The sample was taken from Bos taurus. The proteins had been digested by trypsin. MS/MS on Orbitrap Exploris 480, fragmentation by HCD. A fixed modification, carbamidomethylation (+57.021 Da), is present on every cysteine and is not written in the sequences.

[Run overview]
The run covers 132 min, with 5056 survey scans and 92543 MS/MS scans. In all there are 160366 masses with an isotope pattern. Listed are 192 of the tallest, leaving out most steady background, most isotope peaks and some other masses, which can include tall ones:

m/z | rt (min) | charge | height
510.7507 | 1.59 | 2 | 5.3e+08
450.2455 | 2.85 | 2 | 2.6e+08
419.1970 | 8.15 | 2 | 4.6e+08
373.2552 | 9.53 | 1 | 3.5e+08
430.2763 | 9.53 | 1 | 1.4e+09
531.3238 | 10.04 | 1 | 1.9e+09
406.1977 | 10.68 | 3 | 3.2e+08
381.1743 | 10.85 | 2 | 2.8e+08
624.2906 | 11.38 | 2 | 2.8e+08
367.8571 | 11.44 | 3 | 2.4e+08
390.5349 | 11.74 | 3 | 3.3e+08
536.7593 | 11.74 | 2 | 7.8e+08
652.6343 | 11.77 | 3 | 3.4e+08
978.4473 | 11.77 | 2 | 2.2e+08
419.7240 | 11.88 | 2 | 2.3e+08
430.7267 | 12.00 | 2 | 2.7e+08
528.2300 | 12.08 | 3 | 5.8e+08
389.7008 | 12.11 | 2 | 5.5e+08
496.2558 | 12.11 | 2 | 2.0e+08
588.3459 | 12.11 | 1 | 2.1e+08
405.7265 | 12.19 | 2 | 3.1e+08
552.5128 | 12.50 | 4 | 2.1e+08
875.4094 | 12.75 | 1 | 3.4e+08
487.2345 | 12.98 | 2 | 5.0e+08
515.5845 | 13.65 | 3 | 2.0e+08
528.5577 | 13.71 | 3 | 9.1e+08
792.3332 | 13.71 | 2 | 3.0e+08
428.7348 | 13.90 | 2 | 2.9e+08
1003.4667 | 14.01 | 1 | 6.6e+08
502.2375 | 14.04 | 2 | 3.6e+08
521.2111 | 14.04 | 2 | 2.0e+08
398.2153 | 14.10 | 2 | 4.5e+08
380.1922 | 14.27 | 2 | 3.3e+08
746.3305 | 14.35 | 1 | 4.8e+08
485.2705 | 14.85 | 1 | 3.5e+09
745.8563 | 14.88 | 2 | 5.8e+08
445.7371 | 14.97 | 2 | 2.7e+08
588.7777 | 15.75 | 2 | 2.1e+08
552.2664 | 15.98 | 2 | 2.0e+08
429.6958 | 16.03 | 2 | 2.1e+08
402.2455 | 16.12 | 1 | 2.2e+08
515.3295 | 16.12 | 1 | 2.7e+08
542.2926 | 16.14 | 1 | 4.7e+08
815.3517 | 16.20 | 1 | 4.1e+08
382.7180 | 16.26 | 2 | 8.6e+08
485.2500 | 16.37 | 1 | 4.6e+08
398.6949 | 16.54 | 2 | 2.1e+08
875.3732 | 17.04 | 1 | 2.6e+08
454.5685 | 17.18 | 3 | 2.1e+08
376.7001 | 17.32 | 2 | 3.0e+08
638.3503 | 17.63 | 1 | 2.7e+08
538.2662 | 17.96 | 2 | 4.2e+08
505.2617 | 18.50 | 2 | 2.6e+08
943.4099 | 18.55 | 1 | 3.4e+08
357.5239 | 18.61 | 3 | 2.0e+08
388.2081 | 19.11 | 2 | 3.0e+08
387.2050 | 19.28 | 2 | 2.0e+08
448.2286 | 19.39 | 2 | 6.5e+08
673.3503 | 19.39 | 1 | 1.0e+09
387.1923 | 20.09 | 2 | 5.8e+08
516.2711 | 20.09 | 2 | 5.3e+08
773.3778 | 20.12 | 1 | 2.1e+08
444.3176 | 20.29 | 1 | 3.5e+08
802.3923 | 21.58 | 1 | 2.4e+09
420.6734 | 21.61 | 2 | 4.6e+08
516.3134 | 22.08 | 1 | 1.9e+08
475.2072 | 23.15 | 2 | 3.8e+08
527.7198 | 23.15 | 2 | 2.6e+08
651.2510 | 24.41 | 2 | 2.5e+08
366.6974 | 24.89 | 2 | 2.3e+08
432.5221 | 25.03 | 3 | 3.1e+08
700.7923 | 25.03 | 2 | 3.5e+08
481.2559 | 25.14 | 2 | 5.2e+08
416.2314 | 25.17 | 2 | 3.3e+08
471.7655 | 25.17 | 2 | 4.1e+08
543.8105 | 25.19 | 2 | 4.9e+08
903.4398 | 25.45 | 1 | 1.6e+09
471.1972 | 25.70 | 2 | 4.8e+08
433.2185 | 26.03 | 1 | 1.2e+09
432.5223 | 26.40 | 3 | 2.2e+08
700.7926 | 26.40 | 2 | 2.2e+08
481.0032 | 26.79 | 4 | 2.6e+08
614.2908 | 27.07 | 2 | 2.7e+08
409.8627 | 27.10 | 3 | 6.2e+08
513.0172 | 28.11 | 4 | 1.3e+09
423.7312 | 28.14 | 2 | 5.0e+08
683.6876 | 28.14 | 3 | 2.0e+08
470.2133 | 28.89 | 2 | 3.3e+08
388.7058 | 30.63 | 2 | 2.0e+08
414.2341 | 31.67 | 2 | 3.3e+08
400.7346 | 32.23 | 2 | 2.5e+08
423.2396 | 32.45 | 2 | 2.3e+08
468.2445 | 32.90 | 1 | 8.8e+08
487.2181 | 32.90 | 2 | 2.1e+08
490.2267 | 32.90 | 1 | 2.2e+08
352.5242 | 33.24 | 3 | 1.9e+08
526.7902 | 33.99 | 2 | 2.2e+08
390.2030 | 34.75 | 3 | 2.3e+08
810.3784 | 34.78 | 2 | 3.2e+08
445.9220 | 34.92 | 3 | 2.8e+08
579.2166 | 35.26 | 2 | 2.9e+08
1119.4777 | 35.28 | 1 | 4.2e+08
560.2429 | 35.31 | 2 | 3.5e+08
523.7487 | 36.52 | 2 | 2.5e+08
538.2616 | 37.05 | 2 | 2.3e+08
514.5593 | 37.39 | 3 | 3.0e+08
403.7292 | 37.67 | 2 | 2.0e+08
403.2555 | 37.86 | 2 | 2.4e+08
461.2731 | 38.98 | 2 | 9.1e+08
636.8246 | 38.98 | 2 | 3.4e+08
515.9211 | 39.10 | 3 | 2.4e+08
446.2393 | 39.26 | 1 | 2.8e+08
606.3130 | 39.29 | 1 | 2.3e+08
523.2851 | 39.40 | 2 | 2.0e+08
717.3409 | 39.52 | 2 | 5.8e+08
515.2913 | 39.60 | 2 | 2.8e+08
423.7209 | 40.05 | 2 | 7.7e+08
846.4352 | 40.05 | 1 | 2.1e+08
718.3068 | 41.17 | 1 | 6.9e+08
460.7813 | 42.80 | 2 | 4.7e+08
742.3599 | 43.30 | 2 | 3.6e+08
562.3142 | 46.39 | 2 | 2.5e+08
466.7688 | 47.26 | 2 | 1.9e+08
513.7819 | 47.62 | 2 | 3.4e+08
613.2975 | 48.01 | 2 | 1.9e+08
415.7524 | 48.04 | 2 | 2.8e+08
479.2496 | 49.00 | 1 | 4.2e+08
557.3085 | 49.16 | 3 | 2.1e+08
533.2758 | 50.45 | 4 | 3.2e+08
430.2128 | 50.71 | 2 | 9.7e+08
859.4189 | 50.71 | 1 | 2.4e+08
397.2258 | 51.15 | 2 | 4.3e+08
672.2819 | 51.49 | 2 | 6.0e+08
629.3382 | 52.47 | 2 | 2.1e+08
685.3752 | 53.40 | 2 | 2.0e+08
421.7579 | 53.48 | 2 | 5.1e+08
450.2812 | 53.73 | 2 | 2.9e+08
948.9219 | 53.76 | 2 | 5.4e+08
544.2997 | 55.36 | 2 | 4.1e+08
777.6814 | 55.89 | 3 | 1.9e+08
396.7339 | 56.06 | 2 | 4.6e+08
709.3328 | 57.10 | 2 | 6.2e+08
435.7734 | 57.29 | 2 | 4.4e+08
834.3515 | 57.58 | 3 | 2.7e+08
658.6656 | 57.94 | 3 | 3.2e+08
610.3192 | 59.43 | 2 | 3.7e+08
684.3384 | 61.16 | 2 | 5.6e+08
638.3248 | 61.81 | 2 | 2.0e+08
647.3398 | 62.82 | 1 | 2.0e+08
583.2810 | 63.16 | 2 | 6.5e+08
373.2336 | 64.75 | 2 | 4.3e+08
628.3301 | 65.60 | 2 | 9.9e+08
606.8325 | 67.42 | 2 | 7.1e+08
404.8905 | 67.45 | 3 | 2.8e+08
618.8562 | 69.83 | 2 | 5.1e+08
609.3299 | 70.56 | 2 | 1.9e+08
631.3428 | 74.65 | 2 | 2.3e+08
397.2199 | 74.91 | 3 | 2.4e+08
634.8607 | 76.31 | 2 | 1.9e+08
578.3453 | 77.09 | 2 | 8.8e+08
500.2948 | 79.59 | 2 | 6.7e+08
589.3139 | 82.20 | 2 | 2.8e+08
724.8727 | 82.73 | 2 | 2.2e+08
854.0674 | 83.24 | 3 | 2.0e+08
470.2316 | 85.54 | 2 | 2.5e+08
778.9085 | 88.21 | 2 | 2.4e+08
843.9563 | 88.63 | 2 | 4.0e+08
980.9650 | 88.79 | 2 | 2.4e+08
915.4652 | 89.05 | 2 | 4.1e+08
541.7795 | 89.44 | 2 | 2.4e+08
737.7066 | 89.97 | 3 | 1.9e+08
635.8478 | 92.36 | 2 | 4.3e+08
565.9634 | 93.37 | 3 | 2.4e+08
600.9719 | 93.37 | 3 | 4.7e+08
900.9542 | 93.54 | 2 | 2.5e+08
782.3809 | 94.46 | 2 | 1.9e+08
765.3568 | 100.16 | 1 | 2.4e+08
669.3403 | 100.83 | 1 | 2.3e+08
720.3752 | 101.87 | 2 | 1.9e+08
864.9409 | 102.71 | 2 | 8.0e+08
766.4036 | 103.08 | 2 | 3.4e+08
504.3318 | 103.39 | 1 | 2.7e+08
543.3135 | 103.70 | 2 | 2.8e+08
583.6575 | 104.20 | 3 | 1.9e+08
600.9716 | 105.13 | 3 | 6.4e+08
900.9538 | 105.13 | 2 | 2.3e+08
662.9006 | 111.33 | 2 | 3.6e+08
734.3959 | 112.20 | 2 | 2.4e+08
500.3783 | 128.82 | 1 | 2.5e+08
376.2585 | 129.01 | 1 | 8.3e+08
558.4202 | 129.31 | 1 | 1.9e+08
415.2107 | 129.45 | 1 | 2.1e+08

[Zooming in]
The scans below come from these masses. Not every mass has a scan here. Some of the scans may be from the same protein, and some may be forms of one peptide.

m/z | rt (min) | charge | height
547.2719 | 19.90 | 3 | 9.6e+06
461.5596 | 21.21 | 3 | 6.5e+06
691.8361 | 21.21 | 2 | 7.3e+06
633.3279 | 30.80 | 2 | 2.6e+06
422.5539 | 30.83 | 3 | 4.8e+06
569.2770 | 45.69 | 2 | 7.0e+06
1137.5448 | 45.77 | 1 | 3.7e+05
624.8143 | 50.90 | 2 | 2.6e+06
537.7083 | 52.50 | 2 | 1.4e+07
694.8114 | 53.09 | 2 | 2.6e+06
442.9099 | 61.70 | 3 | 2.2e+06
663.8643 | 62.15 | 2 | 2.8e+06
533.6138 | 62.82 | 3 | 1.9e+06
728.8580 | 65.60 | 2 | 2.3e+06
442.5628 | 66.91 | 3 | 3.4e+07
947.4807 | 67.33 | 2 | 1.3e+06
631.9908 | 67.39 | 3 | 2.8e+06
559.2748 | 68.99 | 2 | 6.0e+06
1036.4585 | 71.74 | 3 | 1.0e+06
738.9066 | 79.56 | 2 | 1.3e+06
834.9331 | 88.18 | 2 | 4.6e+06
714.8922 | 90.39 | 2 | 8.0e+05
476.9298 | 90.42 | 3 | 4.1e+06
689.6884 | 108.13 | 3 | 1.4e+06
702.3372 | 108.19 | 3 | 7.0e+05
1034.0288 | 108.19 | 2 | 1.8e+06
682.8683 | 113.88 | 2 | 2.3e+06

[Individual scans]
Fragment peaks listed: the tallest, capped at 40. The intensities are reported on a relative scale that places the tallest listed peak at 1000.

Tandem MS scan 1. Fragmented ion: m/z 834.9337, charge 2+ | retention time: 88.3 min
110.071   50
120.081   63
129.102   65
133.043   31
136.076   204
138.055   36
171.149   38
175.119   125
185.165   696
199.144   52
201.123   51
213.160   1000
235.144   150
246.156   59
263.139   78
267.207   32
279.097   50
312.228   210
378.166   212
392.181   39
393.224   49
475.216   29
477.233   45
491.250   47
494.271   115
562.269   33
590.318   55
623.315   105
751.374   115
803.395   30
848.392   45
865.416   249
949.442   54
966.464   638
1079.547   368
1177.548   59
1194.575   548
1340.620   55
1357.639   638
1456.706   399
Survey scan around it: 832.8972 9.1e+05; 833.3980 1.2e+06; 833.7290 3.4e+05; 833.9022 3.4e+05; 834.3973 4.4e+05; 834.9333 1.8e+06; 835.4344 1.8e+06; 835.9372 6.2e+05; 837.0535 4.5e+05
Peptide: IVVYDITNQETFAR [near certain]
Matched peaks: 175.119 -> y1, 246.156 -> y2, 393.224 -> y3, 494.271 -> y4, 623.315 -> y5, 751.374 -> y6, 865.416 -> y7, 966.464 -> y8, 1079.547 -> y9, 1194.575 -> y10, 1357.639 -> y11, 1456.706 -> y12, 213.160 -> b2, 312.228 -> b3, 590.318 -> b5, 848.392 -> y7-NH3, 949.442 -> y8-NH3, 1177.548 -> y10-NH3, 1340.620 -> y11-NH3, 185.165 -> a2, 171.149 -> internal VV-CO, 199.144 -> internal VV, 235.144 -> internal VY-CO, 263.139 -> internal VY, 279.097 -> internal YD, 378.166 -> internal VYD, 392.181 -> internal YDI, 477.233 -> internal VVYD, 491.250 -> internal VYDI, 120.081 -> F immonium, 136.076 -> Y immonium

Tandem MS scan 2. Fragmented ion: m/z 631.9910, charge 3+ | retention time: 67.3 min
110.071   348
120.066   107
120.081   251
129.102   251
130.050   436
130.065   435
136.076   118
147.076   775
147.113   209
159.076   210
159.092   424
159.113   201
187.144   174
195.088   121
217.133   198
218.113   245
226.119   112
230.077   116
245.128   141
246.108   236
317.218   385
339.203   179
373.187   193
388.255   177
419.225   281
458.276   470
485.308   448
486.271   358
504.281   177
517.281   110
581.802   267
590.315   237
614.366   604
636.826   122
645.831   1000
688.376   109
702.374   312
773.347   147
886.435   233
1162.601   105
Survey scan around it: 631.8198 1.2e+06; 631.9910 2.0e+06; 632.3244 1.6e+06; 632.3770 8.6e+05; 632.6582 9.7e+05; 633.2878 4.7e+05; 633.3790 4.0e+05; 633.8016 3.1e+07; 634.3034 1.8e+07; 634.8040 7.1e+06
Peptide: HGTLRPGVTNEQLWSAQ [very likely]
Matched peaks: 147.076 -> y1, 218.113 -> y2, 195.088 -> b2, 517.281 -> b10²⁺, 1162.601 -> b11, 581.802 -> b11²⁺, 645.831 -> b12²⁺, 702.374 -> b13²⁺, 130.050 -> y1-NH3, 636.826 -> b12-H2O²⁺, 110.071 -> H immonium, 159.092 -> W immonium

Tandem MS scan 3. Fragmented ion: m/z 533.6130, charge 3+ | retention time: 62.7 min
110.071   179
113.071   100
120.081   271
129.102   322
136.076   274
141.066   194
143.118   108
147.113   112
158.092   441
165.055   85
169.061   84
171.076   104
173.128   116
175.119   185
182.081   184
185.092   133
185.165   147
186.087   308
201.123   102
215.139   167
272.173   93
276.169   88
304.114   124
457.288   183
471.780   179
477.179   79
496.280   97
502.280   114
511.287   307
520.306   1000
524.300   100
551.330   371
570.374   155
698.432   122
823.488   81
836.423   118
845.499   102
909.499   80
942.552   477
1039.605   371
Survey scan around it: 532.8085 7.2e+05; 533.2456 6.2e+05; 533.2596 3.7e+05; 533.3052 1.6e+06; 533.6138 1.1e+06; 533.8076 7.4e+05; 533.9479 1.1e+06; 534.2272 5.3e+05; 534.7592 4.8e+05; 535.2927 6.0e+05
Peptide: NASTDAPPFQLGKPR [near certain]
Matched peaks: 175.119 -> y1, 272.173 -> y2, 457.288 -> y4, 570.374 -> y5, 698.432 -> y6, 845.499 -> y7, 942.552 -> y8, 471.780 -> y8²⁺, 1039.605 -> y9, 520.306 -> y9²⁺, 186.087 -> b2, 169.061 -> b2-NH3, 158.092 -> a2, 304.114 -> internal STD, 120.081 -> F immonium

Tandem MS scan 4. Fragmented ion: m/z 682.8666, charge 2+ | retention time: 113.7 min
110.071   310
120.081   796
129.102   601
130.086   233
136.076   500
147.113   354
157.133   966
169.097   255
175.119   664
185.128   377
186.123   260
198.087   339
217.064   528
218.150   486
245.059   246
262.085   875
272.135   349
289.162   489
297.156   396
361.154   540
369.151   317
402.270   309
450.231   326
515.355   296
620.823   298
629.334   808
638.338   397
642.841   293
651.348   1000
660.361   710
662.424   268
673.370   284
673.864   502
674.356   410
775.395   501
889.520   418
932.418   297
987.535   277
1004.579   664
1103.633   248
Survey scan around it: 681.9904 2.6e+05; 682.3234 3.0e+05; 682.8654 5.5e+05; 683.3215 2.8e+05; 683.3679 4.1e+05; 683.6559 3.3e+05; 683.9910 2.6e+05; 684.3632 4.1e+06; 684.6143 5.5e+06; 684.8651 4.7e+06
Peptide: M[Oxidation]NVNDLFLAIAK [near certain]
Matched peaks: 147.113 -> y1, 218.150 -> y2, 402.270 -> y4, 515.355 -> y5, 662.424 -> y6, 1004.579 -> y9, 262.085 -> b2, 361.154 -> b3, 129.102 -> y1-H2O, 130.086 -> y1-NH3, 198.087 -> b2-CH4SO, 245.059 -> b2-NH3, 297.156 -> b3-CH4SO, 673.864 -> precursor-H2O²⁺, 674.356 -> precursor-NH3²⁺, 120.081 -> F immonium

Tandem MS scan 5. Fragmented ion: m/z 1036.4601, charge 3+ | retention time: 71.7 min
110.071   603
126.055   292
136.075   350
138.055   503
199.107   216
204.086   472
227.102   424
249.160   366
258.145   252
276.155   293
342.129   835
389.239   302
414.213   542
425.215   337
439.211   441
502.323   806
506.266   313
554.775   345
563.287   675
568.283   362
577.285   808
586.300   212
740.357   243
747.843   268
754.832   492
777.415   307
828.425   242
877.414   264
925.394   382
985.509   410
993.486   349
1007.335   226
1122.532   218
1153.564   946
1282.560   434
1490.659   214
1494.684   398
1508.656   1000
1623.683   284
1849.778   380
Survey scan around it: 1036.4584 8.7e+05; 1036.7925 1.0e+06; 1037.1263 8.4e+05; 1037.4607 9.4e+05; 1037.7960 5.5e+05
Peptide: no confident match

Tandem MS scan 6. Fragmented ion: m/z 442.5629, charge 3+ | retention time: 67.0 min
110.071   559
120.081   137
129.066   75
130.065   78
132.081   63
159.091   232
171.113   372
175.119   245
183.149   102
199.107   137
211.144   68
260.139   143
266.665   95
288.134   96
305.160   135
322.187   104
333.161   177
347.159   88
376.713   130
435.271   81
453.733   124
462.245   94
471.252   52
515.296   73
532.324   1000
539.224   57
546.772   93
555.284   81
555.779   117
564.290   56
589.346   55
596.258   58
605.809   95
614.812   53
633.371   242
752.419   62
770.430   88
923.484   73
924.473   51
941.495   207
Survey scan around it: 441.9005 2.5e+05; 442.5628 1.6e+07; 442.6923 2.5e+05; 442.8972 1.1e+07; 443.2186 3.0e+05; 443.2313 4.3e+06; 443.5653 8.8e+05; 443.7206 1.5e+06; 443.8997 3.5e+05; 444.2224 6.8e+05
Peptide: no confident match

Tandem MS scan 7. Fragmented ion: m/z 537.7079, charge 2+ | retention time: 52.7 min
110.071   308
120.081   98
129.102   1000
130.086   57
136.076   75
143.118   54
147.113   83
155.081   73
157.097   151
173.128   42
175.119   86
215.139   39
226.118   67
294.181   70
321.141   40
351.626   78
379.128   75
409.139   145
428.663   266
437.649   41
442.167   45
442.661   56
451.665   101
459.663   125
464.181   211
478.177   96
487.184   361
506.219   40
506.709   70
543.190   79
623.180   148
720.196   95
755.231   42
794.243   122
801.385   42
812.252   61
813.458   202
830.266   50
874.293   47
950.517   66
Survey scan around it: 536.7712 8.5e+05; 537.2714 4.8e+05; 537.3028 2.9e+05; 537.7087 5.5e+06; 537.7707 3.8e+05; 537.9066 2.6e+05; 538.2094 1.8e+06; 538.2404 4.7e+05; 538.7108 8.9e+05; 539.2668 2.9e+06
Peptide: not identified

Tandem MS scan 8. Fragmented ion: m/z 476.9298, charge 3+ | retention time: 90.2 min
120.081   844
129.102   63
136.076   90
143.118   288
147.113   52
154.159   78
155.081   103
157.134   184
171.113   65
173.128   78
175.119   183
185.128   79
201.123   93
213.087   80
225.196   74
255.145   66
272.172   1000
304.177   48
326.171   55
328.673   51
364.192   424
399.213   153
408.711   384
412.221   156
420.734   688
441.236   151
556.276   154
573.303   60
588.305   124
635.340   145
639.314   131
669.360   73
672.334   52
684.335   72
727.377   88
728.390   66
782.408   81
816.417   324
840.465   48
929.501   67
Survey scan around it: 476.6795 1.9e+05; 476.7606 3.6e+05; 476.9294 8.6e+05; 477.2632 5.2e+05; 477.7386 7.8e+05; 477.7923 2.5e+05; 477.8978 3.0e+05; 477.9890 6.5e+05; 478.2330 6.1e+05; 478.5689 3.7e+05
Peptide: FRHFLDIIDPR [near certain]
Matched peaks: 175.119 -> y1, 272.172 -> y2, 728.390 -> y6, 304.177 -> b2, 441.236 -> b3, 588.305 -> b4, 816.417 -> b6, 408.711 -> b6²⁺, 929.501 -> b7, 255.145 -> y2-NH3, 213.087 -> internal DP, 326.171 -> internal IDP, 120.081 -> F immonium

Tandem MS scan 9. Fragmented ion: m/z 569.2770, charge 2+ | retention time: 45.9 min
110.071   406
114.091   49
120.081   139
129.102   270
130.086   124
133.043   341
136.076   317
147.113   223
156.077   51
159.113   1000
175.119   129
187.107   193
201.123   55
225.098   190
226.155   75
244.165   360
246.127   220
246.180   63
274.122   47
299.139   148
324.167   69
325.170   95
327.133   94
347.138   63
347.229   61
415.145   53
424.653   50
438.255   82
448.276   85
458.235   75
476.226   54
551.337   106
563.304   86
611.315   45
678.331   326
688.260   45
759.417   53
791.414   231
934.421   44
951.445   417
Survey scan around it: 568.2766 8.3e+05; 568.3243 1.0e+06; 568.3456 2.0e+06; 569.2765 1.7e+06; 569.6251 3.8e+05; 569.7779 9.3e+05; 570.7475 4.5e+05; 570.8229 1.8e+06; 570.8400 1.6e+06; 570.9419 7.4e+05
Peptide: SVCLDDTTVK [near certain]
Matched peaks: 147.113 -> y1, 246.180 -> y2, 347.229 -> y3, 448.276 -> y4, 563.304 -> y5, 678.331 -> y6, 791.414 -> y7, 951.445 -> y8, 476.226 -> y8²⁺, 187.107 -> b2, 347.138 -> b3, 129.102 -> y1-H2O, 130.086 -> y1-NH3, 934.421 -> y8-NH3, 159.113 -> a2, 201.123 -> internal TV, 246.127 -> internal CL-CO, 274.122 -> internal CL, 133.043 -> C(cam) immonium

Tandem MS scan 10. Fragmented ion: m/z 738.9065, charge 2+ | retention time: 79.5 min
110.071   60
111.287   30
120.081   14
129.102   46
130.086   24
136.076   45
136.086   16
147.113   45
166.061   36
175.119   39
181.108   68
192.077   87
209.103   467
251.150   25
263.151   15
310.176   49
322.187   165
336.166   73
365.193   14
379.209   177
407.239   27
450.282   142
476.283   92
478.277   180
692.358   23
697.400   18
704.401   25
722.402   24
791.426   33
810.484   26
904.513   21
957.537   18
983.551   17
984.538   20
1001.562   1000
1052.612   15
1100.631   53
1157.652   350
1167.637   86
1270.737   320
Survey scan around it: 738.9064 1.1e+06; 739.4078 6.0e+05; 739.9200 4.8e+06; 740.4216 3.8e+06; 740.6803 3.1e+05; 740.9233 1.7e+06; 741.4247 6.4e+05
Peptide: LREAVQLLEDYK [very likely]
Matched peaks: 147.113 -> y1, 310.176 -> y2, 697.400 -> b6, 810.484 -> b7, 1052.612 -> b9, 1167.637 -> b10, 129.102 -> y1-H2O, 130.086 -> y1-NH3, 136.076 -> Y immonium

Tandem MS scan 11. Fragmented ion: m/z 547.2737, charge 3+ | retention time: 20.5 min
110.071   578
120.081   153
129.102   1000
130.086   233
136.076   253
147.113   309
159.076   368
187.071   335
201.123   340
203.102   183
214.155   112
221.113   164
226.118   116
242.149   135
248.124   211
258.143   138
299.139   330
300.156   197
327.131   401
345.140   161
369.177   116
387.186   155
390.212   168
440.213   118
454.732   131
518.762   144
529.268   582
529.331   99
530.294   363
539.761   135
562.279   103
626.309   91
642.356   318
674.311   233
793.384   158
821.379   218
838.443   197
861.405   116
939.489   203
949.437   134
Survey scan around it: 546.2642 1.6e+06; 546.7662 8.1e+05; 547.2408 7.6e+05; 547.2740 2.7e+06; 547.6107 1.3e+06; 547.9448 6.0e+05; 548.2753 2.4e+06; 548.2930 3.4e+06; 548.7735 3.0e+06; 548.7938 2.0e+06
Peptide: TRGVDLHEQSQQNK [very likely]
Matched peaks: 147.113 -> y1, 861.405 -> y7, 529.268 -> b5, 642.356 -> b6, 390.212 -> b7²⁺, 454.732 -> b8²⁺, 518.762 -> b9²⁺, 562.279 -> b10²⁺, 626.309 -> b11²⁺, 129.102 -> y1-H2O, 130.086 -> y1-NH3, 327.131 -> internal EQS-H2O, 345.140 -> internal EQS, 110.071 -> H immonium

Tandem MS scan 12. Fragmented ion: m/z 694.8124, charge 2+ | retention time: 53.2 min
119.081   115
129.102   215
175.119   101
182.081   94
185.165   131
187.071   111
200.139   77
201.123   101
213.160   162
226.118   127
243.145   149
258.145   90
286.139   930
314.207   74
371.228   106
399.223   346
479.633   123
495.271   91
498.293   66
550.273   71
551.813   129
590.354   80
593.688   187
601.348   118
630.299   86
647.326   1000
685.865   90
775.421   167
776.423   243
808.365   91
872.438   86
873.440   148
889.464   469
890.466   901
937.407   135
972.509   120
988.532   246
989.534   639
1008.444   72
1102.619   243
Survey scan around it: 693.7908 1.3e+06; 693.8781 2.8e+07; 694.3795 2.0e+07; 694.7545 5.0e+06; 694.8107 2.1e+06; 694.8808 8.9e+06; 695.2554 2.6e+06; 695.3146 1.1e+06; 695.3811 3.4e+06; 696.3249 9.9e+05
Peptide: RMVEYEEAQAY [likely]
Matched peaks: 182.081 -> y1, 808.365 -> b6, 937.407 -> b7, 1008.444 -> b8

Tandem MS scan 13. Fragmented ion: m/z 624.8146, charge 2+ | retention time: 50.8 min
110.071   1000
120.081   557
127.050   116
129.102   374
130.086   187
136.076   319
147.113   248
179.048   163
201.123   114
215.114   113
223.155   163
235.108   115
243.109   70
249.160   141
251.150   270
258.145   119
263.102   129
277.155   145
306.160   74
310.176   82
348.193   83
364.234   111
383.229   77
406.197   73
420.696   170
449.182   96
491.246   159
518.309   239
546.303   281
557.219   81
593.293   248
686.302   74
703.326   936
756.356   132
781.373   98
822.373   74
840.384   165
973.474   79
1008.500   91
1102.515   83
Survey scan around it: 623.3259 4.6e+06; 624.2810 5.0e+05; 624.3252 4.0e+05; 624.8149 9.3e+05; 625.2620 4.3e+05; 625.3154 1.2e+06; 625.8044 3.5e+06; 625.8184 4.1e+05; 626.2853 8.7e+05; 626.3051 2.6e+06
Peptide: [Gln->pyro-Glu]-QAILHPDTNEK [near certain]
Matched peaks: 147.113 -> y1, 491.246 -> y4, 703.326 -> y6, 840.384 -> y7, 420.696 -> y7²⁺, 546.303 -> b5, 973.474 -> b9, 1102.515 -> b10, 129.102 -> y1-H2O, 130.086 -> y1-NH3, 258.145 -> y2-H2O, 686.302 -> y6-NH3, 822.373 -> y7-H2O, 518.309 -> a5, 223.155 -> internal LH-CO, 251.150 -> internal LH, 364.234 -> internal ILH, 557.219 -> internal PDTNE, 110.071 -> H immonium

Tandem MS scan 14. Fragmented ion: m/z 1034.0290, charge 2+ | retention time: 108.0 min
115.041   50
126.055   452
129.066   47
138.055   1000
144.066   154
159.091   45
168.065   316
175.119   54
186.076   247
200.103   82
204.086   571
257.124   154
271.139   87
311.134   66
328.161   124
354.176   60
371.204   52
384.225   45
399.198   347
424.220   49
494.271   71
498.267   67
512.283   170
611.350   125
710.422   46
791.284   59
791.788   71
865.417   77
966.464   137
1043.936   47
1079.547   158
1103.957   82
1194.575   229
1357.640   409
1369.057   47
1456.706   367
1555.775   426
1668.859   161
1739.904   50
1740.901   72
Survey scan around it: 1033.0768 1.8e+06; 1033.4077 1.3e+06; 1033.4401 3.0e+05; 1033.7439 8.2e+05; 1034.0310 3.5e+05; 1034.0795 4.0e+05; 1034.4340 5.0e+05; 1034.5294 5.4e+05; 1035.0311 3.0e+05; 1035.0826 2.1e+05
Compared with scan 1, the neutral mass is about 398.19 Da heavier. The peaks in common include that scan's y1, y4, y7, y8, y9, y10, y11 and y12. Moved by the same mass: scan 1's b2 to 611.350 (b7 here), b3 to 710.422 (b8 here).
Peptide: GAQAAIVVYDITNQETFAR [near certain]
Matched peaks: 175.119 -> y1, 494.271 -> y4, 865.417 -> y7, 966.464 -> y8, 1079.547 -> y9, 1194.575 -> y10, 1357.640 -> y11, 1456.706 -> y12, 1555.775 -> y13, 1668.859 -> y14, 1739.904 -> y15, 129.066 -> b2, 257.124 -> b3, 328.161 -> b4, 399.198 -> b5, 512.283 -> b6, 611.350 -> b7, 710.422 -> b8, 311.134 -> b4-NH3, 371.204 -> a5, 200.103 -> internal AQ, 271.139 -> internal AQA, 384.225 -> internal QAAI, 1740.901 -> y15 isotope

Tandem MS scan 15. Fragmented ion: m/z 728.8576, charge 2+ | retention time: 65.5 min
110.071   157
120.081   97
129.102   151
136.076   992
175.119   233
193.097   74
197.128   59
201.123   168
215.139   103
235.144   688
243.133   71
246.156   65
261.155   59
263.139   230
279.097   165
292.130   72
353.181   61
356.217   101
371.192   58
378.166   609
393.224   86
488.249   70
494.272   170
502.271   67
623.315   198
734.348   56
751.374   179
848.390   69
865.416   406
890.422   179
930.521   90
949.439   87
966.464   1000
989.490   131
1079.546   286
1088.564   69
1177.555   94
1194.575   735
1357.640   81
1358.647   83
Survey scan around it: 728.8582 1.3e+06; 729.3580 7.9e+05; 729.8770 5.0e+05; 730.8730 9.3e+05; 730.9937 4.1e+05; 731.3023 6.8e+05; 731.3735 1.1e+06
Against scan 1, the neutral mass is about 212.15 Da lighter. Shared peaks include scan 1's y4, y5, y6, y7, y8, y9, y10 and y11. Moved by the same mass: scan 1's b5 to 378.166 (b3 here).
Peptide: VYDITNQETFAR [near certain]
Matched peaks: 175.119 -> y1, 246.156 -> y2, 393.224 -> y3, 494.272 -> y4, 623.315 -> y5, 751.374 -> y6, 865.416 -> y7, 966.464 -> y8, 1079.546 -> y9, 1194.575 -> y10, 1357.640 -> y11, 263.139 -> b2, 378.166 -> b3, 734.348 -> y6-NH3, 848.390 -> y7-NH3, 949.439 -> y8-NH3, 1177.555 -> y10-NH3, 235.144 -> a2, 197.128 -> internal IT-H2O, 215.139 -> internal IT, 279.097 -> internal YD, 120.081 -> F immonium, 136.076 -> Y immonium, 1358.647 -> y11 isotope

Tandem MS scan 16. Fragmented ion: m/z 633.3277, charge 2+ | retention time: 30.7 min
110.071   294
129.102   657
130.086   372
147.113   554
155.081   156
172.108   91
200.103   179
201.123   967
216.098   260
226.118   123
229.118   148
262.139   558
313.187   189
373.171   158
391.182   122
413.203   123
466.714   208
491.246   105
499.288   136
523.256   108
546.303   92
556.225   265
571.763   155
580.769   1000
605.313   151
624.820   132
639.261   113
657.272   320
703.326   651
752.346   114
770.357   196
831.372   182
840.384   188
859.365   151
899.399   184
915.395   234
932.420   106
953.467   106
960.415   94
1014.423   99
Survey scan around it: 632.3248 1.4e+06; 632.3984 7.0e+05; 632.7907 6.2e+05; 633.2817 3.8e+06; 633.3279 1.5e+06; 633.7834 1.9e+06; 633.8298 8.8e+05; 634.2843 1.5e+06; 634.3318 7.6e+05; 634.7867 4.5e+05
Compared with scan 13, this peptide measures about 17.03 Da heavier. Recurring here: scan 13's y1, y4, y6 and y7.
Peptide: QAILHPDTNEK [near certain]
Matched peaks: 147.113 -> y1, 491.246 -> y4, 703.326 -> y6, 840.384 -> y7, 953.467 -> y8, 200.103 -> b2, 313.187 -> b3, 129.102 -> y1-H2O, 130.086 -> y1-NH3, 373.171 -> y3-NH3, 546.303 -> b5-NH3, 172.108 -> a2, 624.820 -> precursor-NH3²⁺, 110.071 -> H immonium

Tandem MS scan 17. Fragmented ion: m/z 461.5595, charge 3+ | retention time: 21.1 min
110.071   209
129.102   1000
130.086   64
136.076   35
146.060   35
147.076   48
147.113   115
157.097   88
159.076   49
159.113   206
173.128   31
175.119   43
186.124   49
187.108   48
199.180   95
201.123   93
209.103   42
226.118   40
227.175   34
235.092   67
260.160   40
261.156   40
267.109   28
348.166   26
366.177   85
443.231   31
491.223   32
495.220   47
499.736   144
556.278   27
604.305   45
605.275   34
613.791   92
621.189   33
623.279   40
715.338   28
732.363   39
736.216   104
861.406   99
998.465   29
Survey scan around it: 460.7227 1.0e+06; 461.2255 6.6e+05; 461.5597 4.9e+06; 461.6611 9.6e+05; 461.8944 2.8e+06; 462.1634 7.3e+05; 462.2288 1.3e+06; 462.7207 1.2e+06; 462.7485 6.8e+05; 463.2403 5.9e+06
Peptide: GVDLHEQSQQNK [near certain]
Matched peaks: 147.113 -> y1, 261.156 -> y2, 604.305 -> y5, 732.363 -> y6, 861.406 -> y7, 998.465 -> y8, 499.736 -> y8²⁺, 556.278 -> y9²⁺, 613.791 -> y10²⁺, 157.097 -> b2, 130.086 -> y1-NH3, 715.338 -> y6-NH3, 491.223 -> y8-NH3²⁺, 605.275 -> y10-NH3²⁺, 129.102 -> a2, 267.109 -> internal HE, 366.177 -> internal DLH, 495.220 -> internal DLHE, 110.071 -> H immonium

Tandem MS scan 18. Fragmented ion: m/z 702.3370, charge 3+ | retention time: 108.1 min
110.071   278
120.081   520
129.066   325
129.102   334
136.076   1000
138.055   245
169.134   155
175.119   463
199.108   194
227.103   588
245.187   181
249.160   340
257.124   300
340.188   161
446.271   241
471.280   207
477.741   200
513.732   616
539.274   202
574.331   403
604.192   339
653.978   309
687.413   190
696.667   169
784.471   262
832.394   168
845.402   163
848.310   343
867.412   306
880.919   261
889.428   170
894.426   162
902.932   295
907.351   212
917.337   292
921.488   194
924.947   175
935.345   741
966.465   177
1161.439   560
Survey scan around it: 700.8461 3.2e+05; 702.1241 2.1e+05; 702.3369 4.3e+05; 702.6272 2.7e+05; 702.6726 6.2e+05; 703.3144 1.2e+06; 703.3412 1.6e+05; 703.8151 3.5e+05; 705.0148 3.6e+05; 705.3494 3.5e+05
Peptide: no confident match

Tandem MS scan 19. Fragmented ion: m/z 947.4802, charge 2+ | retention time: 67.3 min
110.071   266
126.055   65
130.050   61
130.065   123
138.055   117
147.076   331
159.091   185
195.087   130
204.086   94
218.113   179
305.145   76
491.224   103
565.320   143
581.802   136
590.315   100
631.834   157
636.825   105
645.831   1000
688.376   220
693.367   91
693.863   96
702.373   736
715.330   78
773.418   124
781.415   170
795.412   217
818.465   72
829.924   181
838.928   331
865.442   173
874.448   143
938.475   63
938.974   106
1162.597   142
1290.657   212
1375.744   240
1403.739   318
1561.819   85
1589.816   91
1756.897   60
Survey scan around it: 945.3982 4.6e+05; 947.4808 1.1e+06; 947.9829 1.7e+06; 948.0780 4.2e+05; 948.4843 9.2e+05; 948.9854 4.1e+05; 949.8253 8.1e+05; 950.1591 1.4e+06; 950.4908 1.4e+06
The same neutral mass as scan 2, in a different charge state and at about the same time. Shared peaks include scan 2's b2, b11, b11²⁺, b12²⁺, b13²⁺, y1 and y2.
Peptide: HGTLRPGVTNEQLWSAQ [near certain]
Matched peaks: 147.076 -> y1, 218.113 -> y2, 305.145 -> y3, 491.224 -> y4, 1756.897 -> y16, 195.087 -> b2, 565.320 -> b5, 818.465 -> b8, 1162.597 -> b11, 581.802 -> b11²⁺, 1290.657 -> b12, 645.831 -> b12²⁺, 1403.739 -> b13, 702.373 -> b13²⁺, 1589.816 -> b14, 795.412 -> b14²⁺, 838.928 -> b15²⁺, 874.448 -> b16²⁺, 130.050 -> y1-NH3, 636.825 -> b12-H2O²⁺, 693.367 -> b13-H2O²⁺, 693.863 -> b13-NH3²⁺, 829.924 -> b15-H2O²⁺, 865.442 -> b16-H2O²⁺, 1375.744 -> a13, 1561.819 -> a14, 938.475 -> precursor-H2O²⁺, 938.974 -> precursor-NH3²⁺, 110.071 -> H immonium, 159.091 -> W immonium

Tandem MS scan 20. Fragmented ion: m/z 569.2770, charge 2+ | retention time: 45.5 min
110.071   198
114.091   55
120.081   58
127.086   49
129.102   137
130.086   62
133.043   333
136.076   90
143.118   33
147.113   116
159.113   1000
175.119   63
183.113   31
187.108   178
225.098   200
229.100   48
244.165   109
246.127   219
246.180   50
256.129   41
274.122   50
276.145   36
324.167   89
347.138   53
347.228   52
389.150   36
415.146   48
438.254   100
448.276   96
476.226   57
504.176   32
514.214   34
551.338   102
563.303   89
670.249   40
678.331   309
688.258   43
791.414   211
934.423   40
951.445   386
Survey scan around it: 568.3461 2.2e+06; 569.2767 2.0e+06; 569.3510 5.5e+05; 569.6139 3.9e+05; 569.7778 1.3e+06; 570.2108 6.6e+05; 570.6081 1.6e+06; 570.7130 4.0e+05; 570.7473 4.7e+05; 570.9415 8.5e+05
Same precursor as scan 9 and at about the same time. The peaks in common include that scan's y2, y3, y4, y5, y6, y7, y8 and y8²⁺.
Peptide: SVCLDDTTVK [near certain]
Matched peaks: 147.113 -> y1, 246.180 -> y2, 347.228 -> y3, 448.276 -> y4, 563.303 -> y5, 678.331 -> y6, 791.414 -> y7, 951.445 -> y8, 476.226 -> y8²⁺, 187.108 -> b2, 347.138 -> b3, 129.102 -> y1-H2O, 130.086 -> y1-NH3, 934.423 -> y8-NH3, 159.113 -> a2, 246.127 -> internal CL-CO, 274.122 -> internal CL, 389.150 -> internal CLD, 504.176 -> internal CLDD, 133.043 -> C(cam) immonium

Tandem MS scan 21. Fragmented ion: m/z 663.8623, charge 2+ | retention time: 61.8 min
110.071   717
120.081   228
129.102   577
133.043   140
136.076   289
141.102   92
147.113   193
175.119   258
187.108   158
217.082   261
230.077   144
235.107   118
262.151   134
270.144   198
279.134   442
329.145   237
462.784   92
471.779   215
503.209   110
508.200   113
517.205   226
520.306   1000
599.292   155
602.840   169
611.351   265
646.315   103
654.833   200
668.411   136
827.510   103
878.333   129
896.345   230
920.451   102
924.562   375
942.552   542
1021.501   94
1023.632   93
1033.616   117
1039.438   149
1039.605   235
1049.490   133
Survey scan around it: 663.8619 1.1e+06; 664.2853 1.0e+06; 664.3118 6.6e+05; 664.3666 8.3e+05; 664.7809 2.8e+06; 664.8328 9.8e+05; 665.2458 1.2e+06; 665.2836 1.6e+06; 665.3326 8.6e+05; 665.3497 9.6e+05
Against scan 3, the neutral mass is about 272.11 Da lighter. The peaks in common include that scan's y1, y8, y8²⁺, y9 and y9²⁺.
Peptide: TDAPPFQLGKPR [toss-up]
Matched peaks: 175.119 -> y1, 942.552 -> y8, 471.779 -> y8²⁺, 1039.605 -> y9, 520.306 -> y9²⁺, 217.082 -> b2, 120.081 -> F immonium

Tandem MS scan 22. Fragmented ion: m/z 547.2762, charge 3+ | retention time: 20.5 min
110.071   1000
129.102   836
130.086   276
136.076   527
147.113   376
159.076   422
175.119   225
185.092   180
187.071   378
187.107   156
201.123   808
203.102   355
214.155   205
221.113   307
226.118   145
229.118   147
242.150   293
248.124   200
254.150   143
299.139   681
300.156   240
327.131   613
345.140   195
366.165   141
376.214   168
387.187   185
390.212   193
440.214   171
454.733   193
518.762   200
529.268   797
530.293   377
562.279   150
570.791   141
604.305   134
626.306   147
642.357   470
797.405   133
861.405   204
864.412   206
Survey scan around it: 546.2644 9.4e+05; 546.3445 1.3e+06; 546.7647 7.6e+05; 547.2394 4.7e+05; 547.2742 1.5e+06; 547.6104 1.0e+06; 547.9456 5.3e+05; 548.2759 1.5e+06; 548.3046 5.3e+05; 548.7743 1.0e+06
The same precursor as scan 11 and at about the same time. Recurring here: that scan's b6, b7²⁺, b8²⁺, b9²⁺, b10²⁺, b11²⁺, y1 and y7.
Peptide: TRGVDLHEQSQQNK [near certain]
Matched peaks: 147.113 -> y1, 604.305 -> y5, 861.405 -> y7, 529.268 -> b5, 642.357 -> b6, 390.212 -> b7²⁺, 454.733 -> b8²⁺, 518.762 -> b9²⁺, 562.279 -> b10²⁺, 626.306 -> b11²⁺, 129.102 -> y1-H2O, 130.086 -> y1-NH3, 327.131 -> internal EQS-H2O, 345.140 -> internal EQS, 110.071 -> H immonium

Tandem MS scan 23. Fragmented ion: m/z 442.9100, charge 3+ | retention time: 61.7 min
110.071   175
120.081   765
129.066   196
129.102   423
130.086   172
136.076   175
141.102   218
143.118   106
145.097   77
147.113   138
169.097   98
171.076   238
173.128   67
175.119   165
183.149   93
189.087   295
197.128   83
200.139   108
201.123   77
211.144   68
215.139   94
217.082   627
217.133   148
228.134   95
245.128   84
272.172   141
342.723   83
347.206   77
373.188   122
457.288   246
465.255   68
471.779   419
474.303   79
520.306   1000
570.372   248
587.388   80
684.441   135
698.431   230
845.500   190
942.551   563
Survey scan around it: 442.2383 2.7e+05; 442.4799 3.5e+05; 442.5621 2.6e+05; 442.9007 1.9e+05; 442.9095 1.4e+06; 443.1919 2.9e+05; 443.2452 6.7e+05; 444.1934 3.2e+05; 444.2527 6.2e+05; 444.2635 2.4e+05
Relative to scan 3, this peptide measures about 272.11 Da lighter. Recurring here: that scan's y2, y4, y5, y6, y7, y8, y8²⁺ and y9²⁺.
Peptide: TDAPPFQLGKPR [near certain]
Matched peaks: 175.119 -> y1, 272.172 -> y2, 457.288 -> y4, 570.372 -> y5, 698.431 -> y6, 845.500 -> y7, 942.551 -> y8, 471.779 -> y8²⁺, 520.306 -> y9²⁺, 347.206 -> y9³⁺, 217.082 -> b2, 189.087 -> a2, 141.102 -> internal AP-CO, 169.097 -> internal AP, 217.133 -> internal PF-CO, 245.128 -> internal PF, 373.188 -> internal PFQ, 120.081 -> F immonium

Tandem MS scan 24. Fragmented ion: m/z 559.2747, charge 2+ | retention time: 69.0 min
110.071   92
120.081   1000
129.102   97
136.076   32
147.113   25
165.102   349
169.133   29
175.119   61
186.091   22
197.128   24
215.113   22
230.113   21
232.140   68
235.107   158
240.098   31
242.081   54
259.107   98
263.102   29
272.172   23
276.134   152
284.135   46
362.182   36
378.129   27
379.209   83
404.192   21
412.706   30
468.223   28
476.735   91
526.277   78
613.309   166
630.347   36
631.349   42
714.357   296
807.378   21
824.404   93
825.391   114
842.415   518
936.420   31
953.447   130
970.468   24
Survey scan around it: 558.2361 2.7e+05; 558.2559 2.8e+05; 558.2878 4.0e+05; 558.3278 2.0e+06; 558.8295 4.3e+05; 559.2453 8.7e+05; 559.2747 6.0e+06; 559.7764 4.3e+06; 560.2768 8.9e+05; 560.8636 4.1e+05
Peptide: FQQTSFFGR [near certain]
Matched peaks: 175.119 -> y1, 232.140 -> y2, 379.209 -> y3, 526.277 -> y4, 613.309 -> y5, 714.357 -> y6, 842.415 -> y7, 970.468 -> y8, 276.134 -> b2, 404.192 -> b3, 215.113 -> y2-NH3, 362.182 -> y3-NH3, 824.404 -> y7-H2O, 825.391 -> y7-NH3, 412.706 -> y7-H2O²⁺, 953.447 -> y8-NH3, 476.735 -> y8-H2O²⁺, 259.107 -> b2-NH3, 230.113 -> internal QT, 235.107 -> internal SF, 120.081 -> F immonium

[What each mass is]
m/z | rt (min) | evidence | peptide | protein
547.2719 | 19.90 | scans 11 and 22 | TRGVDLHEQSQQNK | RAB5B
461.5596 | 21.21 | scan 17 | GVDLHEQSQQNK | RAB5B
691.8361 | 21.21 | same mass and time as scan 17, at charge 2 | GVDLHEQSQQNK | RAB5B
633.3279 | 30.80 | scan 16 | QAILHPDTNEK | SFXN5
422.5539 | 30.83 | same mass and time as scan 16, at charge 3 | QAILHPDTNEK | SFXN5
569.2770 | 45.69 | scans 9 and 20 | SVCLDDTTVK | RAB5B
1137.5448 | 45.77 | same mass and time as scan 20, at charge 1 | SVCLDDTTVK | RAB5B
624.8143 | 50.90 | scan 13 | [Gln->pyro-Glu]-QAILHPDTNEK | SFXN5
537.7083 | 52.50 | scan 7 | not assigned | -
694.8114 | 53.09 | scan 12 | RMVEYEEAQAY (uncertain) | RAB5B, if the peptide is right
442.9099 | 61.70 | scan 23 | TDAPPFQLGKPR | SFXN5
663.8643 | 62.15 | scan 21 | TDAPPFQLGKPR (uncertain) | SFXN5, if the peptide is right
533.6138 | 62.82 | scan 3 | NASTDAPPFQLGKPR | SFXN5
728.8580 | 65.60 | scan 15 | VYDITNQETFAR | RAB5B
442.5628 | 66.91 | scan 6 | not assigned | -
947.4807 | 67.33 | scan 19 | HGTLRPGVTNEQLWSAQ | SFXN5
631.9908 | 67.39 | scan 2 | HGTLRPGVTNEQLWSAQ | SFXN5
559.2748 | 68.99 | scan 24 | FQQTSFFGR | SFXN5
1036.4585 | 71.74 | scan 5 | not assigned | -
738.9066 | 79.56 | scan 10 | LREAVQLLEDYK | SFXN5
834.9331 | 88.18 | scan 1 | IVVYDITNQETFAR | RAB5B
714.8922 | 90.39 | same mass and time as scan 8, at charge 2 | FRHFLDIIDPR | SFXN5
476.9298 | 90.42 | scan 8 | FRHFLDIIDPR | SFXN5
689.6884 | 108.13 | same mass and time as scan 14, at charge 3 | GAQAAIVVYDITNQETFAR | RAB5B
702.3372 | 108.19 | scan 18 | not assigned | -
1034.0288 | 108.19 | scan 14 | GAQAAIVVYDITNQETFAR | RAB5B
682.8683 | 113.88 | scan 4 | M[Oxidation]NVNDLFLAIAK | RAB5B

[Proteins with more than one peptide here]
- Scans 1, 4, 9, 11, 14, 15, 17, 20 and 22: 7 peptides of RAB5B, member RAS oncogene family (RAB5B, F1MNI4). These scans cover residues 61-70, 92-110, 168-179 and 196-209 of its 215 residues. Scan 12 may belong here too.
- Scans 2, 3, 8, 10, 13, 16, 19, 23 and 24: 7 peptides of Sideroflexin 5 (SFXN5, Q148F5). These scans cover residues 17-51, 60-88 and 92-102 of its 259 residues. Scan 21 may belong here too.